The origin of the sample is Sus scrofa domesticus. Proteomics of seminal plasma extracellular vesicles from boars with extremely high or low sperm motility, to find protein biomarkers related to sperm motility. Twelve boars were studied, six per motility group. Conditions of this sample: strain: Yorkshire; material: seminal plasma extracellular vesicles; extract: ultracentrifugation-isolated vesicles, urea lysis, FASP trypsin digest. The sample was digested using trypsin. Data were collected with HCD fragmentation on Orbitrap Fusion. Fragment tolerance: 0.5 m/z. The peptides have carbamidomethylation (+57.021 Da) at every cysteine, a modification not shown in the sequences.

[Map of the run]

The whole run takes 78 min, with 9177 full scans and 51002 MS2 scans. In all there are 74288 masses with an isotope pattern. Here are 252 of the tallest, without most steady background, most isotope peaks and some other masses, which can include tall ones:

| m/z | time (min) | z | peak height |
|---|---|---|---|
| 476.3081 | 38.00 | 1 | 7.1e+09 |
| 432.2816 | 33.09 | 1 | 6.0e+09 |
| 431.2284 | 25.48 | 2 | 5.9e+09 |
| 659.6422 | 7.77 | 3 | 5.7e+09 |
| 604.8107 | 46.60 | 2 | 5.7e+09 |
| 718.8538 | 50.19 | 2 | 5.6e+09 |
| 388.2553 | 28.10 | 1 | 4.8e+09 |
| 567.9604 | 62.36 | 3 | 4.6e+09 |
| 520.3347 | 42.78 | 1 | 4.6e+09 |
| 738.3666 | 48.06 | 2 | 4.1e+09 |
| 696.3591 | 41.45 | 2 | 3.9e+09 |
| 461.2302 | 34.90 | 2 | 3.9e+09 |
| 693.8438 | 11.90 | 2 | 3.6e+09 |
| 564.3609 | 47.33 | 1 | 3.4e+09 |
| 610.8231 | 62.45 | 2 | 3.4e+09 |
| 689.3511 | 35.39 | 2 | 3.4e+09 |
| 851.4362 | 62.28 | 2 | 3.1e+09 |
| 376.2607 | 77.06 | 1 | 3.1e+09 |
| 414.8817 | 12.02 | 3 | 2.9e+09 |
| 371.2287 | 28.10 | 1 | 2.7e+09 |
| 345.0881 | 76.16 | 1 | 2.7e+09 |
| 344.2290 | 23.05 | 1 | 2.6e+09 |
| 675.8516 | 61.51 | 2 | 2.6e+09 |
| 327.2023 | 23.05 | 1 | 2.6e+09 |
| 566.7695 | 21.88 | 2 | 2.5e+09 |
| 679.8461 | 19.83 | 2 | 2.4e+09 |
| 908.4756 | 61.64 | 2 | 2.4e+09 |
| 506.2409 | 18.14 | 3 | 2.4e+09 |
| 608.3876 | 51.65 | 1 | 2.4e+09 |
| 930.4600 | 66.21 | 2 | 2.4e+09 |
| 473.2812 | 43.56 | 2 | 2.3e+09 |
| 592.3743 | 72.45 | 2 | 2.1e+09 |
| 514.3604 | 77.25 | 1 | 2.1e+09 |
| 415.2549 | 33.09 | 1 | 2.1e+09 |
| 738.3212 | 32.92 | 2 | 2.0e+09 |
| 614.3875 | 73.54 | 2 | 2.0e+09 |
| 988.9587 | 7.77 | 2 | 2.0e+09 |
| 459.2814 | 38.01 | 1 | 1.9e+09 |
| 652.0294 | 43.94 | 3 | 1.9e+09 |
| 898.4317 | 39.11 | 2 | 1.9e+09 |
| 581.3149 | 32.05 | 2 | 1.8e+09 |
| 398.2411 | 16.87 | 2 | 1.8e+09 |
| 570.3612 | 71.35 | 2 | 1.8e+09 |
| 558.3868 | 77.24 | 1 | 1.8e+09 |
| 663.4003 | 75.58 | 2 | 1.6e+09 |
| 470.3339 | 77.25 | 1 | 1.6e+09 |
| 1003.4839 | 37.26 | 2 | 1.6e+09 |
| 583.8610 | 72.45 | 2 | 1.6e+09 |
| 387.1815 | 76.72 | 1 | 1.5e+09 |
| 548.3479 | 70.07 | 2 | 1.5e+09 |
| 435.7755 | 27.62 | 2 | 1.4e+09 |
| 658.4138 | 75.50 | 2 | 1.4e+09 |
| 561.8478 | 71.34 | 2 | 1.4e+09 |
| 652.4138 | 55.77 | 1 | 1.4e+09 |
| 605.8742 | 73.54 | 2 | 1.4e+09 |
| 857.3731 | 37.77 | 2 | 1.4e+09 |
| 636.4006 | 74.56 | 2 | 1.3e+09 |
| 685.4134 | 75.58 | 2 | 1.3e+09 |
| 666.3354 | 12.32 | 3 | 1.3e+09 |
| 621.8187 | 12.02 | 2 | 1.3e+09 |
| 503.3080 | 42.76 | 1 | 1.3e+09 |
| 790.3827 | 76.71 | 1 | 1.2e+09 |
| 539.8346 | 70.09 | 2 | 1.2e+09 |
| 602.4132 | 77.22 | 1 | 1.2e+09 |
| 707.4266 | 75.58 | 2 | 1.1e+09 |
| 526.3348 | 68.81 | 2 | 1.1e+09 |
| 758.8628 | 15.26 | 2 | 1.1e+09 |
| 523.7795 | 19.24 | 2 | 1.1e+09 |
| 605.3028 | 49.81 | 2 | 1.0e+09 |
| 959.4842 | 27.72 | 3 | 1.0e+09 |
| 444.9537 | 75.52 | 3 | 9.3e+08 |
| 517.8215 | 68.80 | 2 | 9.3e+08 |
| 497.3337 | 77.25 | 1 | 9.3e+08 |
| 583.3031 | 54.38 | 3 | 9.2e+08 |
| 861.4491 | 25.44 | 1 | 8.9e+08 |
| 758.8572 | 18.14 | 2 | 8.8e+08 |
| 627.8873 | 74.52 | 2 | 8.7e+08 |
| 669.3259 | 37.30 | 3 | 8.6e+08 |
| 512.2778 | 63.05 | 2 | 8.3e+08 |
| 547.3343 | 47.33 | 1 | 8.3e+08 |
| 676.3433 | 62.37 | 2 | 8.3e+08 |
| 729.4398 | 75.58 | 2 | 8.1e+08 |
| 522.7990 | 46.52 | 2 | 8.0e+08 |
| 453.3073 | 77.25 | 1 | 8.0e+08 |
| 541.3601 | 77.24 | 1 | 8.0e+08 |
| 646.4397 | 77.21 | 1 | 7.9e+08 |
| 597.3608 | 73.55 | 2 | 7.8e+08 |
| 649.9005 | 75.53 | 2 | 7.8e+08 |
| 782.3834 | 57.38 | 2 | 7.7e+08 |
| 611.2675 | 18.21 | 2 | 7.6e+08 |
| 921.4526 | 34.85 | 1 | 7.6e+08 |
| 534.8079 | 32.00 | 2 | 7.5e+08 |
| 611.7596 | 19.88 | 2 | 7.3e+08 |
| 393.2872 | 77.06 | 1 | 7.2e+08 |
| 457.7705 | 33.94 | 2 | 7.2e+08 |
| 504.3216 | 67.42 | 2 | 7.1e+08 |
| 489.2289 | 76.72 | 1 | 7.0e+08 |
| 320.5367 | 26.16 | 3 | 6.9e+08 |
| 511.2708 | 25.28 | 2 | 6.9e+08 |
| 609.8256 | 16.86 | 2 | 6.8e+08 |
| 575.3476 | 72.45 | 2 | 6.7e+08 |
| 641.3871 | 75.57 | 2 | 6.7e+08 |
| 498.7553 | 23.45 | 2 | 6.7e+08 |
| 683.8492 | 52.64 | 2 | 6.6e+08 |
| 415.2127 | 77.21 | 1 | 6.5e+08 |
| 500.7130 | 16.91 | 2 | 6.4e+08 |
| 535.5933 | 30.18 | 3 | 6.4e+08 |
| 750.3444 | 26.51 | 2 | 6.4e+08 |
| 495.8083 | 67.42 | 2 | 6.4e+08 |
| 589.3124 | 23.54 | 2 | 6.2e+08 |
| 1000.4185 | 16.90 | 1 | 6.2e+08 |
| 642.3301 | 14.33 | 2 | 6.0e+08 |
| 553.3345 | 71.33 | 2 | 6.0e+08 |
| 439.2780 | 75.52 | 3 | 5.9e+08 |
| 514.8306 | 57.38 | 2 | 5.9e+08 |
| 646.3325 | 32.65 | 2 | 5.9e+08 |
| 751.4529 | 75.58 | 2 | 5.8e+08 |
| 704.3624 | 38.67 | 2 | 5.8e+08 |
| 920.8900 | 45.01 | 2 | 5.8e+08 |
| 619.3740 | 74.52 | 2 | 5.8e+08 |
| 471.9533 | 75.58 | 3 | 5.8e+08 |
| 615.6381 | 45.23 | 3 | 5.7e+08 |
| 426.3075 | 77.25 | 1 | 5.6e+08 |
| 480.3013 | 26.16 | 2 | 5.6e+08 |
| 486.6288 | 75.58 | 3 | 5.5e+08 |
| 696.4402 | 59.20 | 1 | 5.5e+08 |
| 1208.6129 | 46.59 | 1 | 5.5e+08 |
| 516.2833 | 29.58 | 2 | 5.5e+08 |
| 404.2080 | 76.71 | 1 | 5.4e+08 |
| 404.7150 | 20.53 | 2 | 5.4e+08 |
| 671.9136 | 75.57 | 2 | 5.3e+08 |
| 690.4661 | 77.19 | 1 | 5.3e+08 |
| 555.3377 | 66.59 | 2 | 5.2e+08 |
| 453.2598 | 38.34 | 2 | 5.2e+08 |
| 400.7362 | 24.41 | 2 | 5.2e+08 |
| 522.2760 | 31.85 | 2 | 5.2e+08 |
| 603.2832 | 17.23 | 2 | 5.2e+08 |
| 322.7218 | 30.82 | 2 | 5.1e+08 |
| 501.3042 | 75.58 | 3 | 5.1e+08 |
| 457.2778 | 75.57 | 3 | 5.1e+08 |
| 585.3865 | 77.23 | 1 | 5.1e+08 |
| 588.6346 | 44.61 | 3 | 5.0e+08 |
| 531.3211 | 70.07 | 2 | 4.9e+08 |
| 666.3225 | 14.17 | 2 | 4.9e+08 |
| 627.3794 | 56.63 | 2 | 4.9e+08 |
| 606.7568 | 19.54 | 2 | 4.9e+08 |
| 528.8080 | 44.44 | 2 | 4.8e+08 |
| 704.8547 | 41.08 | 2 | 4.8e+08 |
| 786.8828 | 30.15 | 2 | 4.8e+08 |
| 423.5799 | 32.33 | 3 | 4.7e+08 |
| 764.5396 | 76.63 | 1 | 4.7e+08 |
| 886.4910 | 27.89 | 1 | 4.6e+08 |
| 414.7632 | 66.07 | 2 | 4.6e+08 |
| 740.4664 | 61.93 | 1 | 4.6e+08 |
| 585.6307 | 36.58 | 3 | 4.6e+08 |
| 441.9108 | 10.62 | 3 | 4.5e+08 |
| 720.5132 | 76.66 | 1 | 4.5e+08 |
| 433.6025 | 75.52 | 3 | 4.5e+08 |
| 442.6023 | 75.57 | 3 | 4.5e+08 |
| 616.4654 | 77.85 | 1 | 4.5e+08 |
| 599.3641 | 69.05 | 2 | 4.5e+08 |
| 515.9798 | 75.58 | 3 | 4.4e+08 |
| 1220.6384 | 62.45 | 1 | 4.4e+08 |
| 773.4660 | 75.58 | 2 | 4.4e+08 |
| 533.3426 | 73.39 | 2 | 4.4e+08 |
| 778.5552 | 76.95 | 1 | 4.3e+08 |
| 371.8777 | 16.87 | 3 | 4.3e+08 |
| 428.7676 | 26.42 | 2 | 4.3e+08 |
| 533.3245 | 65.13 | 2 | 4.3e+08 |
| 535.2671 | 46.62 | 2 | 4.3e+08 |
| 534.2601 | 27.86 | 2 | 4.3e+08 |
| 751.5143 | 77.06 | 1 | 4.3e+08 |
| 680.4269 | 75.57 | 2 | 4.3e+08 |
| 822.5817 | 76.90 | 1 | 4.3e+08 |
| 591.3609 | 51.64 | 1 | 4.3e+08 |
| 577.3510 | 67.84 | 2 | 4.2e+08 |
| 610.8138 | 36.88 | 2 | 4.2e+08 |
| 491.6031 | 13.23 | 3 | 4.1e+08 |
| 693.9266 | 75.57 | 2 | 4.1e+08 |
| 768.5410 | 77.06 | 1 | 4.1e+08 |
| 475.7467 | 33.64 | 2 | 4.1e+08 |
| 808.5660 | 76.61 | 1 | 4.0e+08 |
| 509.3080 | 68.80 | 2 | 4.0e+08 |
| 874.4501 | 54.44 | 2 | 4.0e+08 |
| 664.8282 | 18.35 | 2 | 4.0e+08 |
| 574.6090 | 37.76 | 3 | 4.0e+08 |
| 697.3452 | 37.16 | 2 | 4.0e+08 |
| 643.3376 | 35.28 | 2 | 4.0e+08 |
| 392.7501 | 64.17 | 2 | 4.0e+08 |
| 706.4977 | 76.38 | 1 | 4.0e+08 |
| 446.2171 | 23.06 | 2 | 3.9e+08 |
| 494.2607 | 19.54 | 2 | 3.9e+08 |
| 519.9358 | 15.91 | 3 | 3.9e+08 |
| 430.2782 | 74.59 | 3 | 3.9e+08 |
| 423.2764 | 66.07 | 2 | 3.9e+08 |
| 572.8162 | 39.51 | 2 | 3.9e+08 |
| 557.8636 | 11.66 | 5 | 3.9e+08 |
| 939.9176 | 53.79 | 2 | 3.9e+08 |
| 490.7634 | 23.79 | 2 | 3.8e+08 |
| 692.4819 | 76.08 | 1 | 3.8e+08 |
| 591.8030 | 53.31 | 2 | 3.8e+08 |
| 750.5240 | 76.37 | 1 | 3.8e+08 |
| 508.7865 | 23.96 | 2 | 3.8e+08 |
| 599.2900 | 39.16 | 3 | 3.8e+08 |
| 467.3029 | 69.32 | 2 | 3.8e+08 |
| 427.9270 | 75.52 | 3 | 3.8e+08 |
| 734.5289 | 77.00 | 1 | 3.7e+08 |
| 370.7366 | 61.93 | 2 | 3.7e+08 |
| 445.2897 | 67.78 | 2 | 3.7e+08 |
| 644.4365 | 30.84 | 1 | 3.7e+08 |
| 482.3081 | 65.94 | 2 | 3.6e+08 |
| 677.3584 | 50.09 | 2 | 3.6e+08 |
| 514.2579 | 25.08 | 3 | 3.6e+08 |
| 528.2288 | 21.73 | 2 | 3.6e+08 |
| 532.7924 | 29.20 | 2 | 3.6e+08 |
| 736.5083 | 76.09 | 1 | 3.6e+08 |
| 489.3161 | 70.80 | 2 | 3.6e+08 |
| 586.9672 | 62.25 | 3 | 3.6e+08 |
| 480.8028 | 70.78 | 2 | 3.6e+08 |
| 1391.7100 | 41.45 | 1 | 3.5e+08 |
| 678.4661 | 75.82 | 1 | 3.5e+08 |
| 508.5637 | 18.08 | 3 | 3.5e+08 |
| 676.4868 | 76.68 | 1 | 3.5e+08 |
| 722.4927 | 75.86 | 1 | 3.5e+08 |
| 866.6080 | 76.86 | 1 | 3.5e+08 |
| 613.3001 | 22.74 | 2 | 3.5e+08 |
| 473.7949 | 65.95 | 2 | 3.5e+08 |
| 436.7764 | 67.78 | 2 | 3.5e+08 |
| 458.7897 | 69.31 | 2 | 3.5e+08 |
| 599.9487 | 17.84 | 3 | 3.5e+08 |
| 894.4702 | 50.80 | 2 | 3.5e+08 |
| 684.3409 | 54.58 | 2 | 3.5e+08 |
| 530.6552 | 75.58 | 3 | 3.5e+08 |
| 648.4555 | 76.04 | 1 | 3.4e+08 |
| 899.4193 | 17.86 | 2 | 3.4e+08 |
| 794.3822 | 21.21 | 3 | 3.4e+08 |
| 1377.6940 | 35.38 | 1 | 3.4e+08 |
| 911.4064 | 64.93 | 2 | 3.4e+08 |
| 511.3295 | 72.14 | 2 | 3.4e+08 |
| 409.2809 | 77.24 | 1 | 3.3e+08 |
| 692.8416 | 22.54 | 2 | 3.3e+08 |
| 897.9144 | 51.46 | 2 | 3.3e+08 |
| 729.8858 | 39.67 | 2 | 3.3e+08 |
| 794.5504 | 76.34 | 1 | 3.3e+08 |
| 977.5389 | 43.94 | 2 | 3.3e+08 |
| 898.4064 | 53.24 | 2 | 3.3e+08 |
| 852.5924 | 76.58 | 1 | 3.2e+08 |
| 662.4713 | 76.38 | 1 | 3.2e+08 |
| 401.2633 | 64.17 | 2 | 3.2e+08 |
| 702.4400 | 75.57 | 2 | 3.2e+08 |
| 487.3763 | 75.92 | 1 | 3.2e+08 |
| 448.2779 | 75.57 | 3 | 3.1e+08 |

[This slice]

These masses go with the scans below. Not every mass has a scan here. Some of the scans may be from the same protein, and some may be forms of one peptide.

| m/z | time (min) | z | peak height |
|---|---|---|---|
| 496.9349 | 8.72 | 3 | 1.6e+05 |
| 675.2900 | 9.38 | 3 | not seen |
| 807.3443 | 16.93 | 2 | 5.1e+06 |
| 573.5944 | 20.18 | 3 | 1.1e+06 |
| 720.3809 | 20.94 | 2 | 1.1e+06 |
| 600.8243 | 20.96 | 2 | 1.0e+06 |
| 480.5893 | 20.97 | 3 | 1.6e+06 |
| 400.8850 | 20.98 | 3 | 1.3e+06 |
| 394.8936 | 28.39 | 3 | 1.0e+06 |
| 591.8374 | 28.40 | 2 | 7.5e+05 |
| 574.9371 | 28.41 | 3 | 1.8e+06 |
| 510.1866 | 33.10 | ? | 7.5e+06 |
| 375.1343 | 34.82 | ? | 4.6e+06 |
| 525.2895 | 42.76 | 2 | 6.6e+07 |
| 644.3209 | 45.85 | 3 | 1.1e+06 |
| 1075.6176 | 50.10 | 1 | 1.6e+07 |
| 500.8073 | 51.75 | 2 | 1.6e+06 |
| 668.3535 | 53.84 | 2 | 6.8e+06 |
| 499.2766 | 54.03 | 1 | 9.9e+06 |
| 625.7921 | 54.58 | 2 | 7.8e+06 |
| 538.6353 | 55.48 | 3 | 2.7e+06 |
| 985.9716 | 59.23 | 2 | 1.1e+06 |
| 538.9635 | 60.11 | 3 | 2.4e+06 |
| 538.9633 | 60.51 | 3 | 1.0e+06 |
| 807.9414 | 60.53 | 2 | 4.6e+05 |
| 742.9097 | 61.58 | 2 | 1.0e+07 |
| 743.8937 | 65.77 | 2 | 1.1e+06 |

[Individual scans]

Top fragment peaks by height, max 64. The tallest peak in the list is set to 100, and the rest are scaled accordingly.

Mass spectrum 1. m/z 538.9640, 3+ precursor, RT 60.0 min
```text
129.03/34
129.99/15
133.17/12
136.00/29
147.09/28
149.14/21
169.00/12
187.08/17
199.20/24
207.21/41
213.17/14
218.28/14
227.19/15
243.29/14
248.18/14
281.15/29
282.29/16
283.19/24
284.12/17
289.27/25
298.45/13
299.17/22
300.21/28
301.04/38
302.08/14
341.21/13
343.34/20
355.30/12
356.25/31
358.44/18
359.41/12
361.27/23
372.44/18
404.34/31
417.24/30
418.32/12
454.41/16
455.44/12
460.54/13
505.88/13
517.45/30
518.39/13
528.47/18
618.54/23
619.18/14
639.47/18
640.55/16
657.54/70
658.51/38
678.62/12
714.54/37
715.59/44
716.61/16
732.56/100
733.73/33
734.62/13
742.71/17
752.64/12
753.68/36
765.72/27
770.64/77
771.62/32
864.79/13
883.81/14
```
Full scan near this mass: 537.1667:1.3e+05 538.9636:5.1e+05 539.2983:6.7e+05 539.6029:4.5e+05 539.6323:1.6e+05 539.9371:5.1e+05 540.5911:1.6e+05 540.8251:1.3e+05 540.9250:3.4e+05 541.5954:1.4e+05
Matched peaks: y7 = 732.56 | b7 = 770.64 | b6 = 657.54 | b6+i = 658.51 | y7+i = 733.73 | b7+i = 771.62 | y4 = 404.34 | y5 = 517.45 | y1 = 147.09 | y3 = 289.27 | y6 = 618.54 | b6-H2O = 639.47 | b5 = 528.47 | b4-NH3 = 454.41 | y2 = 218.28 | b8 = 883.81 | y5+i = 518.39
Top candidate: KN[Deamidated]NLGELINTLN[Deamidated]AAK
Probability correct: 65%
Competing matches: KNN[Deamidated]LGELINTLN[Deamidated]AAK, probability 30%
Positional isomers that this scan does not fully resolve.
Source protein: Triosephosphate isomerase (TPI1, Q29371)

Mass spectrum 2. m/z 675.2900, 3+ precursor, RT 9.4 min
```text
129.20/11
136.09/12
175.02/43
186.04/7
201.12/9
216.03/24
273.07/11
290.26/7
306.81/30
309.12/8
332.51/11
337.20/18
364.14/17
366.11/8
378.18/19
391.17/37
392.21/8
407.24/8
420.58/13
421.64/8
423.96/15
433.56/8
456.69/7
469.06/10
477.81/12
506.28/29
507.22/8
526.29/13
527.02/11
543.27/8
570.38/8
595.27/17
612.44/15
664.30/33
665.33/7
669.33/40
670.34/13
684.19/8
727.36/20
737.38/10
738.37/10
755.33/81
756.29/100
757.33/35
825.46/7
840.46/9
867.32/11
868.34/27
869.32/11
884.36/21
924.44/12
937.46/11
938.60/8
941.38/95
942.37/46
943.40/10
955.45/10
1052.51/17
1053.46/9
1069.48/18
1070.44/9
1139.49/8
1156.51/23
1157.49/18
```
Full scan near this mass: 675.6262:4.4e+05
Matched peaks: y6 = 756.29 | y8 = 941.38 | b9 = 755.33 | y8+i = 942.37 | y1 = 175.02 | y5 = 669.33 | y3 = 391.17 | y6+i = 757.33 | y4 = 506.28 | b10 = 868.34 | y10 = 1156.51 | y7 = 884.36 | b9^2 = 378.18 | y10+i = 1157.49 | y9 = 1069.48 | b4 = 337.20 | b8 = 595.27 | y5+i = 670.34 | imm. Y = 136.09 | y7-NH3 = 867.32 | b10+i = 869.32 | y2-NH3 = 273.07 | b11 = 955.45 | y9+i = 1070.44 | y3+i = 392.21 | y4+i = 507.22 | y10-NH3 = 1139.49 | a4 = 309.12 | y2 = 290.26
Top candidate: AAGHSGGGCISQGQSYDTDR
Probability correct: 99%
Source protein: protein-ribulosamine 3-kinase (A0A8D1JS58)

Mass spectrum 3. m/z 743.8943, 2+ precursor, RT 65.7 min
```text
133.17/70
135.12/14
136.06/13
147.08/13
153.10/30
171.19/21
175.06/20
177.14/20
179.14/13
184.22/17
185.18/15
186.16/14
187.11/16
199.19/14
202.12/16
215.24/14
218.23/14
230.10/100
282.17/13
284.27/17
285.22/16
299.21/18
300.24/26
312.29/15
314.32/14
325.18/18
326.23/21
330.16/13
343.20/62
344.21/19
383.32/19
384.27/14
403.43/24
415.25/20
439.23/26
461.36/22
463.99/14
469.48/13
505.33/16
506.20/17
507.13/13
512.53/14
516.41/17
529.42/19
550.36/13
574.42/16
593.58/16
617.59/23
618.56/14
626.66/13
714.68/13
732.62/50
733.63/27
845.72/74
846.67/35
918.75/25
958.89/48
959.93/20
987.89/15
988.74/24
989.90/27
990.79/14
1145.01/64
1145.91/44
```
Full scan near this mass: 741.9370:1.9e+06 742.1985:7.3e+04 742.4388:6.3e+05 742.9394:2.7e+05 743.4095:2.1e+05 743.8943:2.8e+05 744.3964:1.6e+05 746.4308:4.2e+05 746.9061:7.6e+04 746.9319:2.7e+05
Matched peaks: b2 = 230.10 | y8 = 845.72 | y11 = 1145.01 | b3 = 343.20 | y7 = 732.62 | y9 = 958.89 | y11+i = 1145.91 | y8+i = 846.67 | y7+i = 733.63 | y4 = 403.43 | y6 = 617.59 | b3-NH3 = 326.23 | y9+i = 959.93 | b4-NH3 = 383.32 | b5 = 529.42 | y5 = 516.41 | b5-NH3 = 512.53 | y2 = 218.23 | y1 = 147.08
Top candidate: NN[Deamidated]LGELIN[Deamidated]TLNAAK
Probability correct: 85%
Competing matches: N[Deamidated]NLGELIN[Deamidated]TLNAAK, probability 15%
Positional isomers that this scan does not fully resolve.
Source protein: Triosephosphate isomerase (TPI1, Q29371)

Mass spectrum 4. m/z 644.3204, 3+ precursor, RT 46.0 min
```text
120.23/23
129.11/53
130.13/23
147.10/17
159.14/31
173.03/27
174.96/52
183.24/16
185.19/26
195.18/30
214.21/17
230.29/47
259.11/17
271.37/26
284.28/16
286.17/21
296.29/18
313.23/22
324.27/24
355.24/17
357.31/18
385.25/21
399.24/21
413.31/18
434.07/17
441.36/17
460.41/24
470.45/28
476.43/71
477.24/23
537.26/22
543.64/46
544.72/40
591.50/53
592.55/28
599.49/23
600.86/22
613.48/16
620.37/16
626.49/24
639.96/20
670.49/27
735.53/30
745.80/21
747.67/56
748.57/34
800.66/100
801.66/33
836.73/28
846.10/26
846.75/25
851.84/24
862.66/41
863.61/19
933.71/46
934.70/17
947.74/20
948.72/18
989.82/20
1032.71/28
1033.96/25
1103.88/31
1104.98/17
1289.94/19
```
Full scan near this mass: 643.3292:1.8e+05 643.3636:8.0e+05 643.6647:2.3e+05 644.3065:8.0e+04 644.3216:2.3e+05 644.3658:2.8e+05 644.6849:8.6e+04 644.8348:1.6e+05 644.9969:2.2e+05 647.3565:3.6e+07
Matched peaks: y4 = 476.43 | y7 = 747.67 | y5 = 591.50 | b2 = 230.29 | y9 = 933.71 | y8 = 862.66 | y7+i = 748.57 | y11 = 1103.88 | imm. W = 159.14 | y10 = 1032.71 | y16^2 = 851.84 | imm. F = 120.23 | y4+i = 477.24 | y12 = 1289.94 | y8+i = 863.61 | y5^2 = 296.29 | y3-H2O = 357.31 | y11+i = 1104.98 | y9+i = 934.70 | b3-NH3 = 284.28
Top candidate: TQAGFHWAVADGVDTTVR
Probability correct: 99%
Source protein: Deoxyribonuclease-1-like 1 (DNASE1L1, Q2QDF0)

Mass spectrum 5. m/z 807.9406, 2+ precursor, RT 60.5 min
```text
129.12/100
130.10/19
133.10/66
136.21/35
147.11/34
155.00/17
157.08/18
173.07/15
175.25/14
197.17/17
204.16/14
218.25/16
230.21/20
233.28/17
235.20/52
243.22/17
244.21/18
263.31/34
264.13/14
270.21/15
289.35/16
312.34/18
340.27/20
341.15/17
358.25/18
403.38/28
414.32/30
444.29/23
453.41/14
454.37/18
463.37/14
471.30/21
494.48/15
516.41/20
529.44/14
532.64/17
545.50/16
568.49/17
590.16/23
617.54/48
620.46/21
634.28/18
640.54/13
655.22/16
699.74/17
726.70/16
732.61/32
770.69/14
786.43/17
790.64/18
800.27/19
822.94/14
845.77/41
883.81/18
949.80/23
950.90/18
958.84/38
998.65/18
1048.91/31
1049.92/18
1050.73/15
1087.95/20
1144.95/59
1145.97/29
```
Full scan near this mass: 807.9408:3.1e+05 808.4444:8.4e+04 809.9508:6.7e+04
Against scan 3, this peptide measures about 128.09 Da heavier. The peaks in common include scan 3's y2, y4, y5, y6, y7, y8, y9 and y11. Moved by the same mass: that scan's b2 to 358.25 (b3 here), b3 to 471.30 (b4 here).
Matched peaks: y11 = 1144.95 | y6 = 617.54 | y8 = 845.77 | y9 = 958.84 | y1 = 147.11 | y7 = 732.61 | y11+i = 1145.97 | y4 = 403.38 | b4 = 471.30 | b3-H2O = 340.27 | y5 = 516.41 | y10 = 1087.95 | b2 = 244.21 | b9 = 998.65 | b3 = 358.25 | b8 = 883.81 | b4-NH3 = 454.37 | y3 = 289.35 | y2 = 218.25 | b4-H2O = 453.41 | b7 = 770.69 | b6-NH3 = 640.54
Top candidate: KN[Deamidated]NLGELIN[Deamidated]TLNAAK
Probability correct: 65%
Competing matches: KNN[Deamidated]LGELIN[Deamidated]TLNAAK, probability 30%
Positional isomers that this scan does not fully resolve.
Source protein: Triosephosphate isomerase (TPI1, Q29371)

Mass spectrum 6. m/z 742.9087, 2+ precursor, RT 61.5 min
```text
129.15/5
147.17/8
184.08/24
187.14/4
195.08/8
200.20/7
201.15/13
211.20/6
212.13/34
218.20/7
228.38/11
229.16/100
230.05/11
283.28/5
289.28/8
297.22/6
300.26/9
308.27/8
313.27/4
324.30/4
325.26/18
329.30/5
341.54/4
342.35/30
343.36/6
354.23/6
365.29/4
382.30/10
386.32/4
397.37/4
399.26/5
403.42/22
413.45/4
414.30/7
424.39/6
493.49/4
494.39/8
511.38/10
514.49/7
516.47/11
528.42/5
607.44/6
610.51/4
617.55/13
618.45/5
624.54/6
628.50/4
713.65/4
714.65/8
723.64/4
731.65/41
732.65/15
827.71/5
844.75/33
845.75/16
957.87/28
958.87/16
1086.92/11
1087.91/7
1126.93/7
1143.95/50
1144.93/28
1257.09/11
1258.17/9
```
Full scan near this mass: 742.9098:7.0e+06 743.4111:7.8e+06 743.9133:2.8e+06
Against scan 3, this peptide measures about 1.97 Da lighter. Shared peaks include scan 3's y1, y2, y4, y5 and y6.
Matched peaks: b2 = 229.16 | y11 = 1143.95 | y7 = 731.65 | b2-NH3 = 212.13 | y8 = 844.75 | b3 = 342.35 | y9 = 957.87 | y11+i = 1144.93 | y4 = 403.42 | b3-NH3 = 325.26 | y8+i = 845.75 | y9+i = 958.87 | y7+i = 732.65 | y6 = 617.55 | a2 or y2-NH3 = 201.15 | y5 = 516.47 | y12 = 1257.09 | y10 = 1086.92 | b5-NH3 = 511.38 | b4-NH3 = 382.30 | y12+i = 1258.17 | y7-NH3 = 714.65 | y3 = 289.28 | y1 = 147.17 | y10+i = 1087.91 | y11-NH3 = 1126.93 | y2 = 218.20 | b2-H2O = 211.20 | b6-NH3 = 624.54 | y8-NH3 = 827.71 | b5 = 528.42 | b4 = 399.26 | y6+i = 618.45 | b3-H2O = 324.30 | y4-NH3 = 386.32 | y7-H2O = 713.65
Top candidate: NNLGELINTLNAAK
Probability correct: 99%
Source protein: Triosephosphate isomerase (TPI1, Q29371)

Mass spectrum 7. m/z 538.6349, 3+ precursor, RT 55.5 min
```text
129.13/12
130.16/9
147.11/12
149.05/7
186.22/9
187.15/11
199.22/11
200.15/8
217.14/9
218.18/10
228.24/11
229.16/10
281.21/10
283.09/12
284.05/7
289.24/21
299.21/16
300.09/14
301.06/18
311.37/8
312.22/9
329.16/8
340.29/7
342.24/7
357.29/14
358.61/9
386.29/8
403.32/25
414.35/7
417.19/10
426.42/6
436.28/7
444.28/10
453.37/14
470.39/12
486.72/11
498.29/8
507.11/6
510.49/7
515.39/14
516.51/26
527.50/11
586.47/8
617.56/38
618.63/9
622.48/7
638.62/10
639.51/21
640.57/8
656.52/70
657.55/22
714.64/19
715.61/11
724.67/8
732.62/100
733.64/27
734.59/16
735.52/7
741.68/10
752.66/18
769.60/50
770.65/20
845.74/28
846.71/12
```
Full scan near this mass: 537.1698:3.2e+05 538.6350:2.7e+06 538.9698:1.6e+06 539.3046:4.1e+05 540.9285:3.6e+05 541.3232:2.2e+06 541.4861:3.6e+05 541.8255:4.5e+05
Compared with scan 3, the neutral mass is about 127.11 Da heavier. Recurring here: that scan's y1, y2, y4, y5, y6, y7 and y8. Moved by the same mass: scan 3's b2 to 357.29 (b3 here), b3 to 470.39 (b4 here), b5 to 656.52 (b6 here).
Matched peaks: y7 = 732.62 | b6 = 656.52 | b7 = 769.60 | y6 = 617.56 | y8 = 845.74 | y7+i = 733.64 | y5 = 516.51 | y4 = 403.32 | b6+i = 657.55 | y3 = 289.24 | b6-NH3 = 639.51 | b7+i = 770.65 | b3 = 357.29 | b4-NH3 = 453.37 | y1 = 147.11 | y8+i = 846.71 | b4 = 470.39 | b5 = 527.50 | y2 = 218.18 | y6+i = 618.63 | b6-NH3+i = 640.57 | b5-NH3 = 510.49 | b3-NH3 = 340.29
Top candidate: KNNLGELIN[Deamidated]TLNAAK
Probability correct: 98%
Source protein: Triosephosphate isomerase (TPI1, Q29371)

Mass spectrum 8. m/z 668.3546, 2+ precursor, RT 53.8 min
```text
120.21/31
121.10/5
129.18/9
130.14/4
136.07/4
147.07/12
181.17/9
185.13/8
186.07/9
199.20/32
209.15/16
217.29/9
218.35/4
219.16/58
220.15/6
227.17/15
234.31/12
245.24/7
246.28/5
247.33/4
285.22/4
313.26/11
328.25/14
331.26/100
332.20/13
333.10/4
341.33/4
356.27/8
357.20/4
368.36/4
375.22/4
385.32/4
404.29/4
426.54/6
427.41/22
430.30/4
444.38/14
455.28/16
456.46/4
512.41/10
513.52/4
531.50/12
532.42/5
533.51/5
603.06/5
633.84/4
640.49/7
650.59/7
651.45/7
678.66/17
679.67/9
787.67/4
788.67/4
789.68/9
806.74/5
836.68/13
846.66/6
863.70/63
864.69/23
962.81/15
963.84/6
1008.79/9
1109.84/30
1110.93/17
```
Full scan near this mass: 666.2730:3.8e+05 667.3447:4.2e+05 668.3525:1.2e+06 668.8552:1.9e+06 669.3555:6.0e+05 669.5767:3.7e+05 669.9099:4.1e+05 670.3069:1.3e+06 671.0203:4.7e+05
Matched peaks: y3 = 331.26 | y8 = 863.70 | a2 = 199.20 | imm. F = 120.21 | y10 = 1109.84 | y8+i = 864.69 | y4-NH3 = 427.41 | y6 = 678.66 | y10+i = 1110.93 | b2-H2O = 209.15 | b4-H2O = 455.28 | y9 = 962.81 | b2 = 227.17 | y4 = 444.38 | y5 = 531.50 | y1 = 147.07 | y2 = 234.31 | y3-H2O = 313.26 | b5-H2O = 512.41 | y1-H2O = 129.18 | y2-NH3 = 217.29 | y7-NH3 = 789.68 | y6+i = 679.67 | b3-H2O = 356.27 | b6-H2O = 640.49 | y4-H2O = 426.54 | y8-NH3 = 846.66 | y9+i = 963.84 | y5+i = 532.42 | y7 = 806.74 | b7-H2O = 787.67 | b4-H2O+i = 456.46
Top candidate: EPFVGQFSLPSK
Probability correct: 99%
Source protein: Deoxyribonuclease-1-like 1 (DNASE1L1, Q2QDF0)

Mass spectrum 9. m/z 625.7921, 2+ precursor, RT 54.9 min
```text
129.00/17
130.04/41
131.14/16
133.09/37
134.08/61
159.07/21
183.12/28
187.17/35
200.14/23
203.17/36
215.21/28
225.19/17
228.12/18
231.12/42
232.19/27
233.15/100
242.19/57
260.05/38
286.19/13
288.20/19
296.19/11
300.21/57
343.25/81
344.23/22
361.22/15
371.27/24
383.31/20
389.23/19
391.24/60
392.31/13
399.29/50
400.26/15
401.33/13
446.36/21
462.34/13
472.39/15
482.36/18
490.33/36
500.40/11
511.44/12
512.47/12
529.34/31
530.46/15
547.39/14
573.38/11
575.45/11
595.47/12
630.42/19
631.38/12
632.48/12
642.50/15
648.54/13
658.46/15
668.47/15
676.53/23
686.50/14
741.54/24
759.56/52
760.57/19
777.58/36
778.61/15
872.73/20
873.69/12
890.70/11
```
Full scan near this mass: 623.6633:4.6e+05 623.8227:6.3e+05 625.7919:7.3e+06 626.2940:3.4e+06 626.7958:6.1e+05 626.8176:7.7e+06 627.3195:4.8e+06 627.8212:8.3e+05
Matched peaks: none made
Top candidate: no peptide assigned

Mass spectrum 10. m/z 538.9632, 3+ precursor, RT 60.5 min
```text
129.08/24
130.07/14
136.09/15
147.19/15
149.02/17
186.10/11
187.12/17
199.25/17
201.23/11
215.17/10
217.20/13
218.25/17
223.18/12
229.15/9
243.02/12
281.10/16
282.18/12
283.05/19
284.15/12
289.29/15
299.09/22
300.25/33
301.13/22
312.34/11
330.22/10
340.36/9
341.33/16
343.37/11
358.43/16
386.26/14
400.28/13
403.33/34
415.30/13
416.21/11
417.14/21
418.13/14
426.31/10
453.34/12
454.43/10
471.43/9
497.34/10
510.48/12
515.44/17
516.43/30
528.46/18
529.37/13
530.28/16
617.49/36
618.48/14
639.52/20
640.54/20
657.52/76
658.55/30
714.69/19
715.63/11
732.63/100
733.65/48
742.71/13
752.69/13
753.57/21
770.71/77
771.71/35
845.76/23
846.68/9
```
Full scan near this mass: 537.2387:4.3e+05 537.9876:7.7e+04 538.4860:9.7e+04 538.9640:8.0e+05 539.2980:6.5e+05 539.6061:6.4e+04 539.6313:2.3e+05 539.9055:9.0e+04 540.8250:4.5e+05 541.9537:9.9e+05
Compared with scan 7, the neutral mass is about 0.98 Da heavier. Shared peaks include scan 7's y1, y2, y3, y4, y5, y6, y7 and y8.
Matched peaks: y7 = 732.63 | b7 = 770.71 | b6 = 657.52 | y7+i = 733.65 | y6 = 617.49 | b7+i = 771.71 | y4 = 403.33 | b6+i = 658.55 | y5 = 516.43 | y8 = 845.76 | b6-H2O = 639.52 | b5 = 528.46 | y2 = 218.25 | b3-NH3 = 341.33 | b3 = 358.43 | y3 = 289.29 | y1 = 147.19 | y6+i = 618.48 | b5-H2O = 510.48 | y8+i = 846.68 | b4 = 471.43 | b3-H2O = 340.36
Top candidate: KNN[Deamidated]LGELIN[Deamidated]TLNAAK
Probability correct: 75%
Competing matches: KN[Deamidated]NLGELIN[Deamidated]TLNAAK, probability 20%
Positional isomers that this scan does not fully resolve.
Source protein: Triosephosphate isomerase (TPI1, Q29371)

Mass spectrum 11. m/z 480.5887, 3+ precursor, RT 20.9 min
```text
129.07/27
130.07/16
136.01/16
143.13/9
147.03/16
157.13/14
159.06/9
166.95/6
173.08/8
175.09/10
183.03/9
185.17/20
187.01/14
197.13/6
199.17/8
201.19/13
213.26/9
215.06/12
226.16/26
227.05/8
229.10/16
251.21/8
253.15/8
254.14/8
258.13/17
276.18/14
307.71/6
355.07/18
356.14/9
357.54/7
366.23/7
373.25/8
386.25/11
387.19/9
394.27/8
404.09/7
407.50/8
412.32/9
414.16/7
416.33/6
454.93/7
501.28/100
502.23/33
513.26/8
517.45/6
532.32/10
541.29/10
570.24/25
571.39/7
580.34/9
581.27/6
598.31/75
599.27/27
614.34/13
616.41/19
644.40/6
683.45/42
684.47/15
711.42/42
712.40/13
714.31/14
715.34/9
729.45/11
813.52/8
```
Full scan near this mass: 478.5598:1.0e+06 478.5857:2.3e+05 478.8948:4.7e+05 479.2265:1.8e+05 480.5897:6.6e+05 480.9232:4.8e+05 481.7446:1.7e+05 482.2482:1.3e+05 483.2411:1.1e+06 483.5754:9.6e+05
Matched peaks: y4 = 501.28 | b6 = 598.31 | b7 = 711.42 | y4+i = 502.23 | y1-H2O or a1 = 129.07 | a2 = 226.16 | y5 = 616.41 | y2-H2O = 258.13 | y1 = 147.03 | y2 = 276.18 | b7+i = 712.40 | y3-H2O = 386.25 | y6 = 729.45 | b5 = 541.29 | b6-H2O = 580.34 | b4 = 412.32 | a5 = 513.26 | y4^2 = 251.21 | b4-H2O = 394.27
Top candidate: RPGTEGLLDPQEK
Probability correct: 99%
Source protein: DIS3-like exonuclease 2 (DIS3L2, A0A8D1RBY4)

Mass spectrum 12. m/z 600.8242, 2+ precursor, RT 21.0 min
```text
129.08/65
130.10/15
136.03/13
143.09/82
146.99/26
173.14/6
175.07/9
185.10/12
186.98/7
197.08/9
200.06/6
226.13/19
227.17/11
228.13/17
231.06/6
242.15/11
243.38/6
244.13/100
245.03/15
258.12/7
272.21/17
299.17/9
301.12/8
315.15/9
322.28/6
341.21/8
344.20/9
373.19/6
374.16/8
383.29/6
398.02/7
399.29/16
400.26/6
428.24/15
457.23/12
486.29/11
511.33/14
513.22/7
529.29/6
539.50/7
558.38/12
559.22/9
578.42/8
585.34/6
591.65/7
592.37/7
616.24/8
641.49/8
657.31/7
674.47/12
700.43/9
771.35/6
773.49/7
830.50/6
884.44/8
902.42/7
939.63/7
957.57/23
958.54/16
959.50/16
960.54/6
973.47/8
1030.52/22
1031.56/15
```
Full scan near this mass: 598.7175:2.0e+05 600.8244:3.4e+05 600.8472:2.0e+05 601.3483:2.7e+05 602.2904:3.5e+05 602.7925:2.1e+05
Matched peaks: y2 or b2 = 244.13 | y1-H2O = 129.08 | y1 = 146.99 | y9 or b9 = 957.57 | b2-H2O or y2-H2O = 226.13 | y4 = 428.24 | y5-H2O = 511.33 | b5 = 486.29 | b3 = 301.12 | y3 = 341.21 | b7 = 773.49 | y5 = 529.29
Top candidate: DKGGKWTSPPK
Probability correct: 99%
Source protein: Uncharacterized protein (A0A4X1VUT1)

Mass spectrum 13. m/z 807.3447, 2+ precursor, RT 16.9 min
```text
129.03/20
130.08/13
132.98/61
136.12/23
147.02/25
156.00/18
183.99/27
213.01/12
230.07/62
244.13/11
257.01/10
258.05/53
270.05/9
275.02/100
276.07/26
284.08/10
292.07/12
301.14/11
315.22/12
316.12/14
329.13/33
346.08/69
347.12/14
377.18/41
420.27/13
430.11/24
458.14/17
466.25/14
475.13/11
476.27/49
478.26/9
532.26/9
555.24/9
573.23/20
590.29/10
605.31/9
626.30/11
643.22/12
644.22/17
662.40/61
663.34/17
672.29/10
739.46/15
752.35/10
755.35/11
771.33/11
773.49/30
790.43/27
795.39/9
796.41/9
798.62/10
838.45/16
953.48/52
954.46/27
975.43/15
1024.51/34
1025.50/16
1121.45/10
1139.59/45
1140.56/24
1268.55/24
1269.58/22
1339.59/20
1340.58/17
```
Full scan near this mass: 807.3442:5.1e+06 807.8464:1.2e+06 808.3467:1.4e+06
Matched peaks: b2 = 275.02 | b3 = 346.08 | y6 = 662.40 | a1 = 132.98 | b2-NH3 = 258.05 | y8 = 953.48 | y4 = 476.27 | y10 = 1139.59 | y3 = 377.18 | y9 = 1024.51 | b3-NH3 = 329.13 | y8+i = 954.46 | y7 = 790.43 | y1 = 147.02 | y10+i = 1140.56 | y11 = 1268.55 | imm. Y = 136.12 | y11+i = 1269.58 | y1-H2O = 129.03 | b5-NH3 = 573.23 | y12 = 1339.59 | b6-NH3 = 644.22 | y12+i = 1340.58 | b4-NH3 = 458.14 | y6+i = 663.34 | y9+i = 1025.50 | b6-H2O = 643.22 | b4 = 475.13 | prec-H2O^2 = 798.62 | b2-H2O = 257.01 | b5 = 590.29 | b10-NH3 or y10-H2O = 1121.45 | y5 = 605.31
Top candidate: CNAEDAYQGEVTEK
Probability correct: 99%
Source protein: Transmembrane serine protease 4 (TMPRSS4, A0A4X1SUN2)

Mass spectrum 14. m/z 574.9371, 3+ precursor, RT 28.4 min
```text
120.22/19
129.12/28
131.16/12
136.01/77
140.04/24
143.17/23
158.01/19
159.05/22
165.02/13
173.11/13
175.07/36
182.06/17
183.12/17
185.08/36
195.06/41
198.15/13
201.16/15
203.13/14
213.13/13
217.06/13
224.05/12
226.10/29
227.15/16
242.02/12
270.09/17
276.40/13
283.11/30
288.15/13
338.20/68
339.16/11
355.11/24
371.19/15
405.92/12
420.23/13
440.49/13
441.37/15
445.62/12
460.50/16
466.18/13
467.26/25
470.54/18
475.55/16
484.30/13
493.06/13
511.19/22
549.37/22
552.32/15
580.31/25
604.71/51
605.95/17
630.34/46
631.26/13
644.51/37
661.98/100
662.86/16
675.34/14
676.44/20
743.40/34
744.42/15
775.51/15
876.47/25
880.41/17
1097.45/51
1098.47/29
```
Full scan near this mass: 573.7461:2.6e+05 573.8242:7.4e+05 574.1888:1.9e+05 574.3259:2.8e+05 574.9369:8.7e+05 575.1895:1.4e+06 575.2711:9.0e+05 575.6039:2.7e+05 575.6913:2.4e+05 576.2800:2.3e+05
Matched peaks: y10^2 = 661.98 | imm. Y = 136.01 | y2 = 338.20 | y8 = 1097.45 | y4 = 630.34 | y1 = 175.07 | y5 = 743.40 | y8+i = 1098.47 | y3 = 467.26 | y8^2 = 549.37 | b3-H2O = 270.09 | y6 = 880.41 | y5+i = 744.42 | a2 = 203.13 | b3 = 288.15 | b2-H2O = 213.13 | y4+i = 631.26
Top candidate: ETGLPQGCHIYEYR
Probability correct: 99%
Source protein: DIS3-like exonuclease 2 (DIS3L2, A0A8D1RBY4)

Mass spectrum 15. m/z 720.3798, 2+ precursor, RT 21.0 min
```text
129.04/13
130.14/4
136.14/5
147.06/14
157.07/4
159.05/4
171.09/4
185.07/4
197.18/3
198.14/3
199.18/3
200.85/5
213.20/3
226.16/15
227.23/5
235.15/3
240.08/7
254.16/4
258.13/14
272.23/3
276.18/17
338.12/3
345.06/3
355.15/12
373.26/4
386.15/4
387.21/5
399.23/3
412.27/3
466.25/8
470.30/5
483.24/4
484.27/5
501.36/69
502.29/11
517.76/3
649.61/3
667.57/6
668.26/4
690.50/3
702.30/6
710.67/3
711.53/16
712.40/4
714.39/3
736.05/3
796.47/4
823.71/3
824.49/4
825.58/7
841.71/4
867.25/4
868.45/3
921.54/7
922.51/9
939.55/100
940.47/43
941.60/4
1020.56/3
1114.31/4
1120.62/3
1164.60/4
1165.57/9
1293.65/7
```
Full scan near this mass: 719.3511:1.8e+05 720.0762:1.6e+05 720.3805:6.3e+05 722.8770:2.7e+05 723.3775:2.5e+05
The same neutral mass as scan 11, at another charge and at about the same time. Recurring here: scan 11's b4, y1, y2 and y4.
Matched peaks: b9 = 939.55 | y4 = 501.36 | b9+i = 940.47 | y2 = 276.18 | a2 = 226.16 | y2-H2O = 258.13 | y1 = 147.06 | a1 or y1-H2O = 129.04 | y4+i = 502.29 | b9-NH3 = 922.51 | b12 = 1293.65 | b9-H2O = 921.54 | y3-NH3 = 387.21 | y4-NH3 = 484.27 | y4-H2O = 483.24 | y3-H2O = 386.15 | b11 = 1164.60 | b2 = 254.16 | a8 = 796.47 | b4 = 412.27
Top candidate: RPGTEGLLDPQEK
Probability correct: 98%
Source protein: DIS3-like exonuclease 2 (DIS3L2, A0A8D1RBY4)

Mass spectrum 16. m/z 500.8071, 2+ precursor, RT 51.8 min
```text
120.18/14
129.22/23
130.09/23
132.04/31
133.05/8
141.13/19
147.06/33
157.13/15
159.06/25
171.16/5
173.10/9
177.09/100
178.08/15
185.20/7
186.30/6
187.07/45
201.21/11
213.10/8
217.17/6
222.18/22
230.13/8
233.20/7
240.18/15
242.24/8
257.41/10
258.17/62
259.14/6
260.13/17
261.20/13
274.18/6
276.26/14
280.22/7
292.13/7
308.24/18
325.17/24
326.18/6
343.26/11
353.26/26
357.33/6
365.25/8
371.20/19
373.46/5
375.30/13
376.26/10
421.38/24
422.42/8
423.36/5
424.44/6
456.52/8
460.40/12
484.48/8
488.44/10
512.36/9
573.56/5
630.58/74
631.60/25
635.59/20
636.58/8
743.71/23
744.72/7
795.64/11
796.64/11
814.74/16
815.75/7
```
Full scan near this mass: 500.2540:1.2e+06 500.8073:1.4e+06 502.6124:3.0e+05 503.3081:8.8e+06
Matched peaks: y6 = 630.58 | b3 = 258.17 | b2 = 187.07 | y1 = 147.06 | b4-H2O = 353.26 | y6+i = 631.60 | a2 = 159.06 | y1-H2O = 129.22 | y7 = 743.71 | b4 = 371.20 | y2 = 260.13 | y8 = 814.74 | b3-H2O = 240.18 | y4 = 460.40 | a4 = 343.26 | a3 = 230.13 | y2-H2O = 242.24 | y8+i = 815.75 | y7+i = 744.72 | y5 = 573.56 | y3 = 373.46
Top candidate: ADAIGLSLIK
Probability correct: 99%
Source protein: Glycerol-3-phosphate dehydrogenase [NAD(+)] (GPD1, A0A8D0QB15)

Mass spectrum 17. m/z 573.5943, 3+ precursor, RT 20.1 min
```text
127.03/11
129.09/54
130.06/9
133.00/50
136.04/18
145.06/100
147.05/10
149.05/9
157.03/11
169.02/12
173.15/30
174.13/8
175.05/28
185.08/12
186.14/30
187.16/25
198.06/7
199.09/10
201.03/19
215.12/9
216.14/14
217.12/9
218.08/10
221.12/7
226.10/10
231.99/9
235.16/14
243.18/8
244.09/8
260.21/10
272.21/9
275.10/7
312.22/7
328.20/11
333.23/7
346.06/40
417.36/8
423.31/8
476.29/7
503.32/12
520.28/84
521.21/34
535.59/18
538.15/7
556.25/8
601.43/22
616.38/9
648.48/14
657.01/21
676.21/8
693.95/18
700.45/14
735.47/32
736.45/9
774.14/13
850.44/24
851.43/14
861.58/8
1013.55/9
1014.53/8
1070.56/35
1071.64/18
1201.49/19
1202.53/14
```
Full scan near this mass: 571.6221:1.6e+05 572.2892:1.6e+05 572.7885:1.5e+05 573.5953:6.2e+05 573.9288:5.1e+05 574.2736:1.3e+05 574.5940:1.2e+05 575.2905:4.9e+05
Matched peaks: a2 = 145.06 | y4 = 520.28 | y9 = 1070.56 | y4+i = 521.21 | y6 = 735.47 | b2 = 173.15 | y1 = 175.05 | y7 = 850.44 | y10^2 = 601.43 | y10 = 1201.49 | y12^2 = 693.95 | y9+i = 1071.64 | imm. Y = 136.04 | y5 = 648.48 | y10+i = 1202.53 | y7+i = 851.43 | y13^2 = 774.14 | y4-NH3 = 503.32 | y6+i = 736.45 | y8 = 1013.55 | y3 = 423.31 | b3 = 333.23
Top candidate: TACGQMGYDSKPTFR
Probability correct: 99%
Source protein: Transmembrane serine protease 4 (TMPRSS4, A0A4X1SUN2)

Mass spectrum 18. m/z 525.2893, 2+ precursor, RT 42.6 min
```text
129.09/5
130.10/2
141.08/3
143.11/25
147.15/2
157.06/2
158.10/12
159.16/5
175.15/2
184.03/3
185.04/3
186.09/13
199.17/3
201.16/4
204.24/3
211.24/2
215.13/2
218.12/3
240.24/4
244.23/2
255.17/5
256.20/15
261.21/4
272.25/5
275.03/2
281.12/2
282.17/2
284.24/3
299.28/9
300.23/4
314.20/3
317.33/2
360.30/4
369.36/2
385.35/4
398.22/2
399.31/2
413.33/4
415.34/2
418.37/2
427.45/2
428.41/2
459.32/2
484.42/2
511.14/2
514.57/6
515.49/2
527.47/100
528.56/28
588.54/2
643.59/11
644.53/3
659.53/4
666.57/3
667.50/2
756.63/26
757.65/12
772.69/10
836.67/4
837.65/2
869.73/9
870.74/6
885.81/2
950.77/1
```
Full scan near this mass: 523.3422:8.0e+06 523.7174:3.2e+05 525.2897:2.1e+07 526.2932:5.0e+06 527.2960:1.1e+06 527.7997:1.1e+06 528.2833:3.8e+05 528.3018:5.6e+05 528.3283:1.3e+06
Matched peaks: none made
Top candidate: no peptide assigned

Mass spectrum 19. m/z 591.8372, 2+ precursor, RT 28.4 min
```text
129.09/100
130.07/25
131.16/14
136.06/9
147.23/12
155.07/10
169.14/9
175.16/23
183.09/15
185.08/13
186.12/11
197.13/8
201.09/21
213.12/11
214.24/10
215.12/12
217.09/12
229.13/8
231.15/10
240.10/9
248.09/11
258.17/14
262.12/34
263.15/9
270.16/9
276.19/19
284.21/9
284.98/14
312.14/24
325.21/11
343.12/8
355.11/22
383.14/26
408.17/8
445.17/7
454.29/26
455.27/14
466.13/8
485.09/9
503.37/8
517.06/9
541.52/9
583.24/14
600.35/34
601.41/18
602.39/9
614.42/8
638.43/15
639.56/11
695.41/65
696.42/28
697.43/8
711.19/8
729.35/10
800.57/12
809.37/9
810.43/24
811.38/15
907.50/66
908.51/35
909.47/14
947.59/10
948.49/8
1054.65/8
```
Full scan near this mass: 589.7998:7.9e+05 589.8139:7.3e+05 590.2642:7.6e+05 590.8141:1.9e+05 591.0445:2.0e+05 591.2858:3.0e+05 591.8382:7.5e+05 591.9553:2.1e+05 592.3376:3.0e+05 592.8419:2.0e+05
Matched peaks: y9 = 907.50 | y7 = 695.41 | y9+i = 908.51 | y7+i = 696.42 | y9^2 = 454.29 | y8 = 810.43 | y1 = 175.16 | b2 = 276.19 | y8+i = 811.38 | y6 = 638.43 | b2-H2O = 258.17 | a2 = 248.09 | y10 = 1054.65 | y9-H2O^2 = 445.17
Top candidate: KFPDGPPVAVR
Probability correct: 99%
Source protein: Transmembrane serine protease 4 (TMPRSS4, A0A4X1SUN2)

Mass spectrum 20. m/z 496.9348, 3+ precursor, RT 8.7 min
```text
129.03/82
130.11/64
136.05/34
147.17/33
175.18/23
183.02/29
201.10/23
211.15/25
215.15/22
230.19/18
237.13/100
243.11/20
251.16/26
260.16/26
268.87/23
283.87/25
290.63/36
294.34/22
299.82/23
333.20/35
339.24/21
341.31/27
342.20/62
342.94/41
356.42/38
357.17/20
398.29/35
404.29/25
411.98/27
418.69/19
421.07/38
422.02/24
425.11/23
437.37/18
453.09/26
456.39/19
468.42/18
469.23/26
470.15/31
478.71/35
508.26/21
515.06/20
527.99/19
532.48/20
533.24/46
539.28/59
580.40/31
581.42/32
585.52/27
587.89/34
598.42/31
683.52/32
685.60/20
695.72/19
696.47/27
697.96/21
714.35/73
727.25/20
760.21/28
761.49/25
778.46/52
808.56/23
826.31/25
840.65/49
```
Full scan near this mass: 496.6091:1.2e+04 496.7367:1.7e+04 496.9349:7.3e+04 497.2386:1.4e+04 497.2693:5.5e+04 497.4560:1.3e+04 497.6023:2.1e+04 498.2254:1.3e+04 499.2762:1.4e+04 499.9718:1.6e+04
Matched peaks: none made
Top candidate: no confident match

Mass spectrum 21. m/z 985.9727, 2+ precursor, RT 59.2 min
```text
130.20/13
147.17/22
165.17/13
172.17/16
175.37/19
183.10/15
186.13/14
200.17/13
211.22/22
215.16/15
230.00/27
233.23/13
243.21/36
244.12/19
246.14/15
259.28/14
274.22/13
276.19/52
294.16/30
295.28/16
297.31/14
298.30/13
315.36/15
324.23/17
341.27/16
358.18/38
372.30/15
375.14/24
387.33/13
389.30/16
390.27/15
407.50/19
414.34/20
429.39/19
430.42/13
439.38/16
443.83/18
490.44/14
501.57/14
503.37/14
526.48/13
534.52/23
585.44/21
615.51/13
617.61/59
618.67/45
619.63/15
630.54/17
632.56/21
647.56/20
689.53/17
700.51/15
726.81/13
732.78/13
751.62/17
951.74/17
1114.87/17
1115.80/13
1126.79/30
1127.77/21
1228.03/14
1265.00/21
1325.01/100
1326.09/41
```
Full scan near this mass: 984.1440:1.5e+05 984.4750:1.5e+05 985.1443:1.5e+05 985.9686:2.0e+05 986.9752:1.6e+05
Matched peaks: y12 = 1325.01 | b2 = 276.19 | y12+i = 1326.09 | b4 = 534.52 | b5 = 647.56 | y1 = 175.37 | y10 = 1114.87 | b5-NH3 = 630.54 | y7 = 751.62 | y9 = 951.74 | y2 = 246.14 | y4 = 490.44 | y11 = 1228.03 | b2-NH3 = 259.28 | b3-H2O = 387.33 | y10+i = 1115.80
Top candidate: FQEELPLYSLSSSDEAR
Probability correct: 99%
Source protein: UEV and lactate/malate dehyrogenase domains (UEVLD, A0A4X1T881)

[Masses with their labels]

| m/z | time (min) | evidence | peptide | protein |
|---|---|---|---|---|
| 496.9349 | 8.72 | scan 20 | no label | - |
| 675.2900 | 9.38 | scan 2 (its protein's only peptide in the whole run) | AAGHSGGGCISQGQSYDTDR | protein-ribulosamine 3-kinase (A0A8D1JS58) (rests on one peptide) |
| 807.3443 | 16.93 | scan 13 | CNAEDAYQGEVTEK | TMPRSS4 |
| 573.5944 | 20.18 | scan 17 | TACGQMGYDSKPTFR | TMPRSS4 |
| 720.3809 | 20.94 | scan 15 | RPGTEGLLDPQEK | DIS3L2 |
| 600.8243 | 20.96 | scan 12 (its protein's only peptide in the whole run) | DKGGKWTSPPK | Uncharacterized protein (A0A4X1VUT1) (rests on one peptide) |
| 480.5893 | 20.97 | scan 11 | RPGTEGLLDPQEK | DIS3L2 |
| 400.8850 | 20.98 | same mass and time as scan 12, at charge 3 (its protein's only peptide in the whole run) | DKGGKWTSPPK | Uncharacterized protein (A0A4X1VUT1) (rests on one peptide) |
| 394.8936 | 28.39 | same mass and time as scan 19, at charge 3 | KFPDGPPVAVR | TMPRSS4 |
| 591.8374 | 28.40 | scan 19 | KFPDGPPVAVR | TMPRSS4 |
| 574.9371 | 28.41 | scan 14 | ETGLPQGCHIYEYR | DIS3L2 |
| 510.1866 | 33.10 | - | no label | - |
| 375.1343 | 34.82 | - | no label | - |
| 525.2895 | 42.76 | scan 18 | no label | - |
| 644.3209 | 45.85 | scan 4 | TQAGFHWAVADGVDTTVR | DNASE1L1 |
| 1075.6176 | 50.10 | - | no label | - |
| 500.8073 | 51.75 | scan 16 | ADAIGLSLIK | GPD1 |
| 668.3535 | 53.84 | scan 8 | EPFVGQFSLPSK | DNASE1L1 |
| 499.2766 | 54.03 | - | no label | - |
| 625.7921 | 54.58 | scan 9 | no label | - |
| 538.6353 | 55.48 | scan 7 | KNNLGELIN[Deamidated]TLNAAK | TPI1 |
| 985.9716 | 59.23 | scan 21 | FQEELPLYSLSSSDEAR | UEVLD |
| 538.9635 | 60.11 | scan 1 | KN[Deamidated]NLGELINTLN[Deamidated]AAK (site uncertain) | TPI1 |
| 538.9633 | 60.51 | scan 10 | KNN[Deamidated]LGELIN[Deamidated]TLNAAK (site uncertain) | TPI1 |
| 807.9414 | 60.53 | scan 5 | KN[Deamidated]NLGELIN[Deamidated]TLNAAK (site uncertain) | TPI1 |
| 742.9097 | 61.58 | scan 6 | NNLGELINTLNAAK | TPI1 |
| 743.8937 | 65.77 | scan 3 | NN[Deamidated]LGELIN[Deamidated]TLNAAK (site uncertain) | TPI1 |

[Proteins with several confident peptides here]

- Scans 1, 3, 5, 6, 7 and 10: 2 peptides of Triosephosphate isomerase (TPI1, Q29371). These scans cover residues 19-33 of its 248 residues.
- Scans 4 and 8: 2 peptides of Deoxyribonuclease-1-like 1 (DNASE1L1, Q2QDF0). These scans cover residues 137-148 and 213-230 of its 315 residues.
- Scans 11, 14 and 15: 2 peptides of DIS3-like exonuclease 2 (DIS3L2, A0A8D1RBY4). These scans cover residues 563-576 and 859-871 of its 936 residues.
- Scans 13, 17 and 19: 3 peptides of Transmembrane serine protease 4 (TMPRSS4, A0A4X1SUN2). These scans cover residues 93-103, 136-150 and 354-367 of its 450 residues.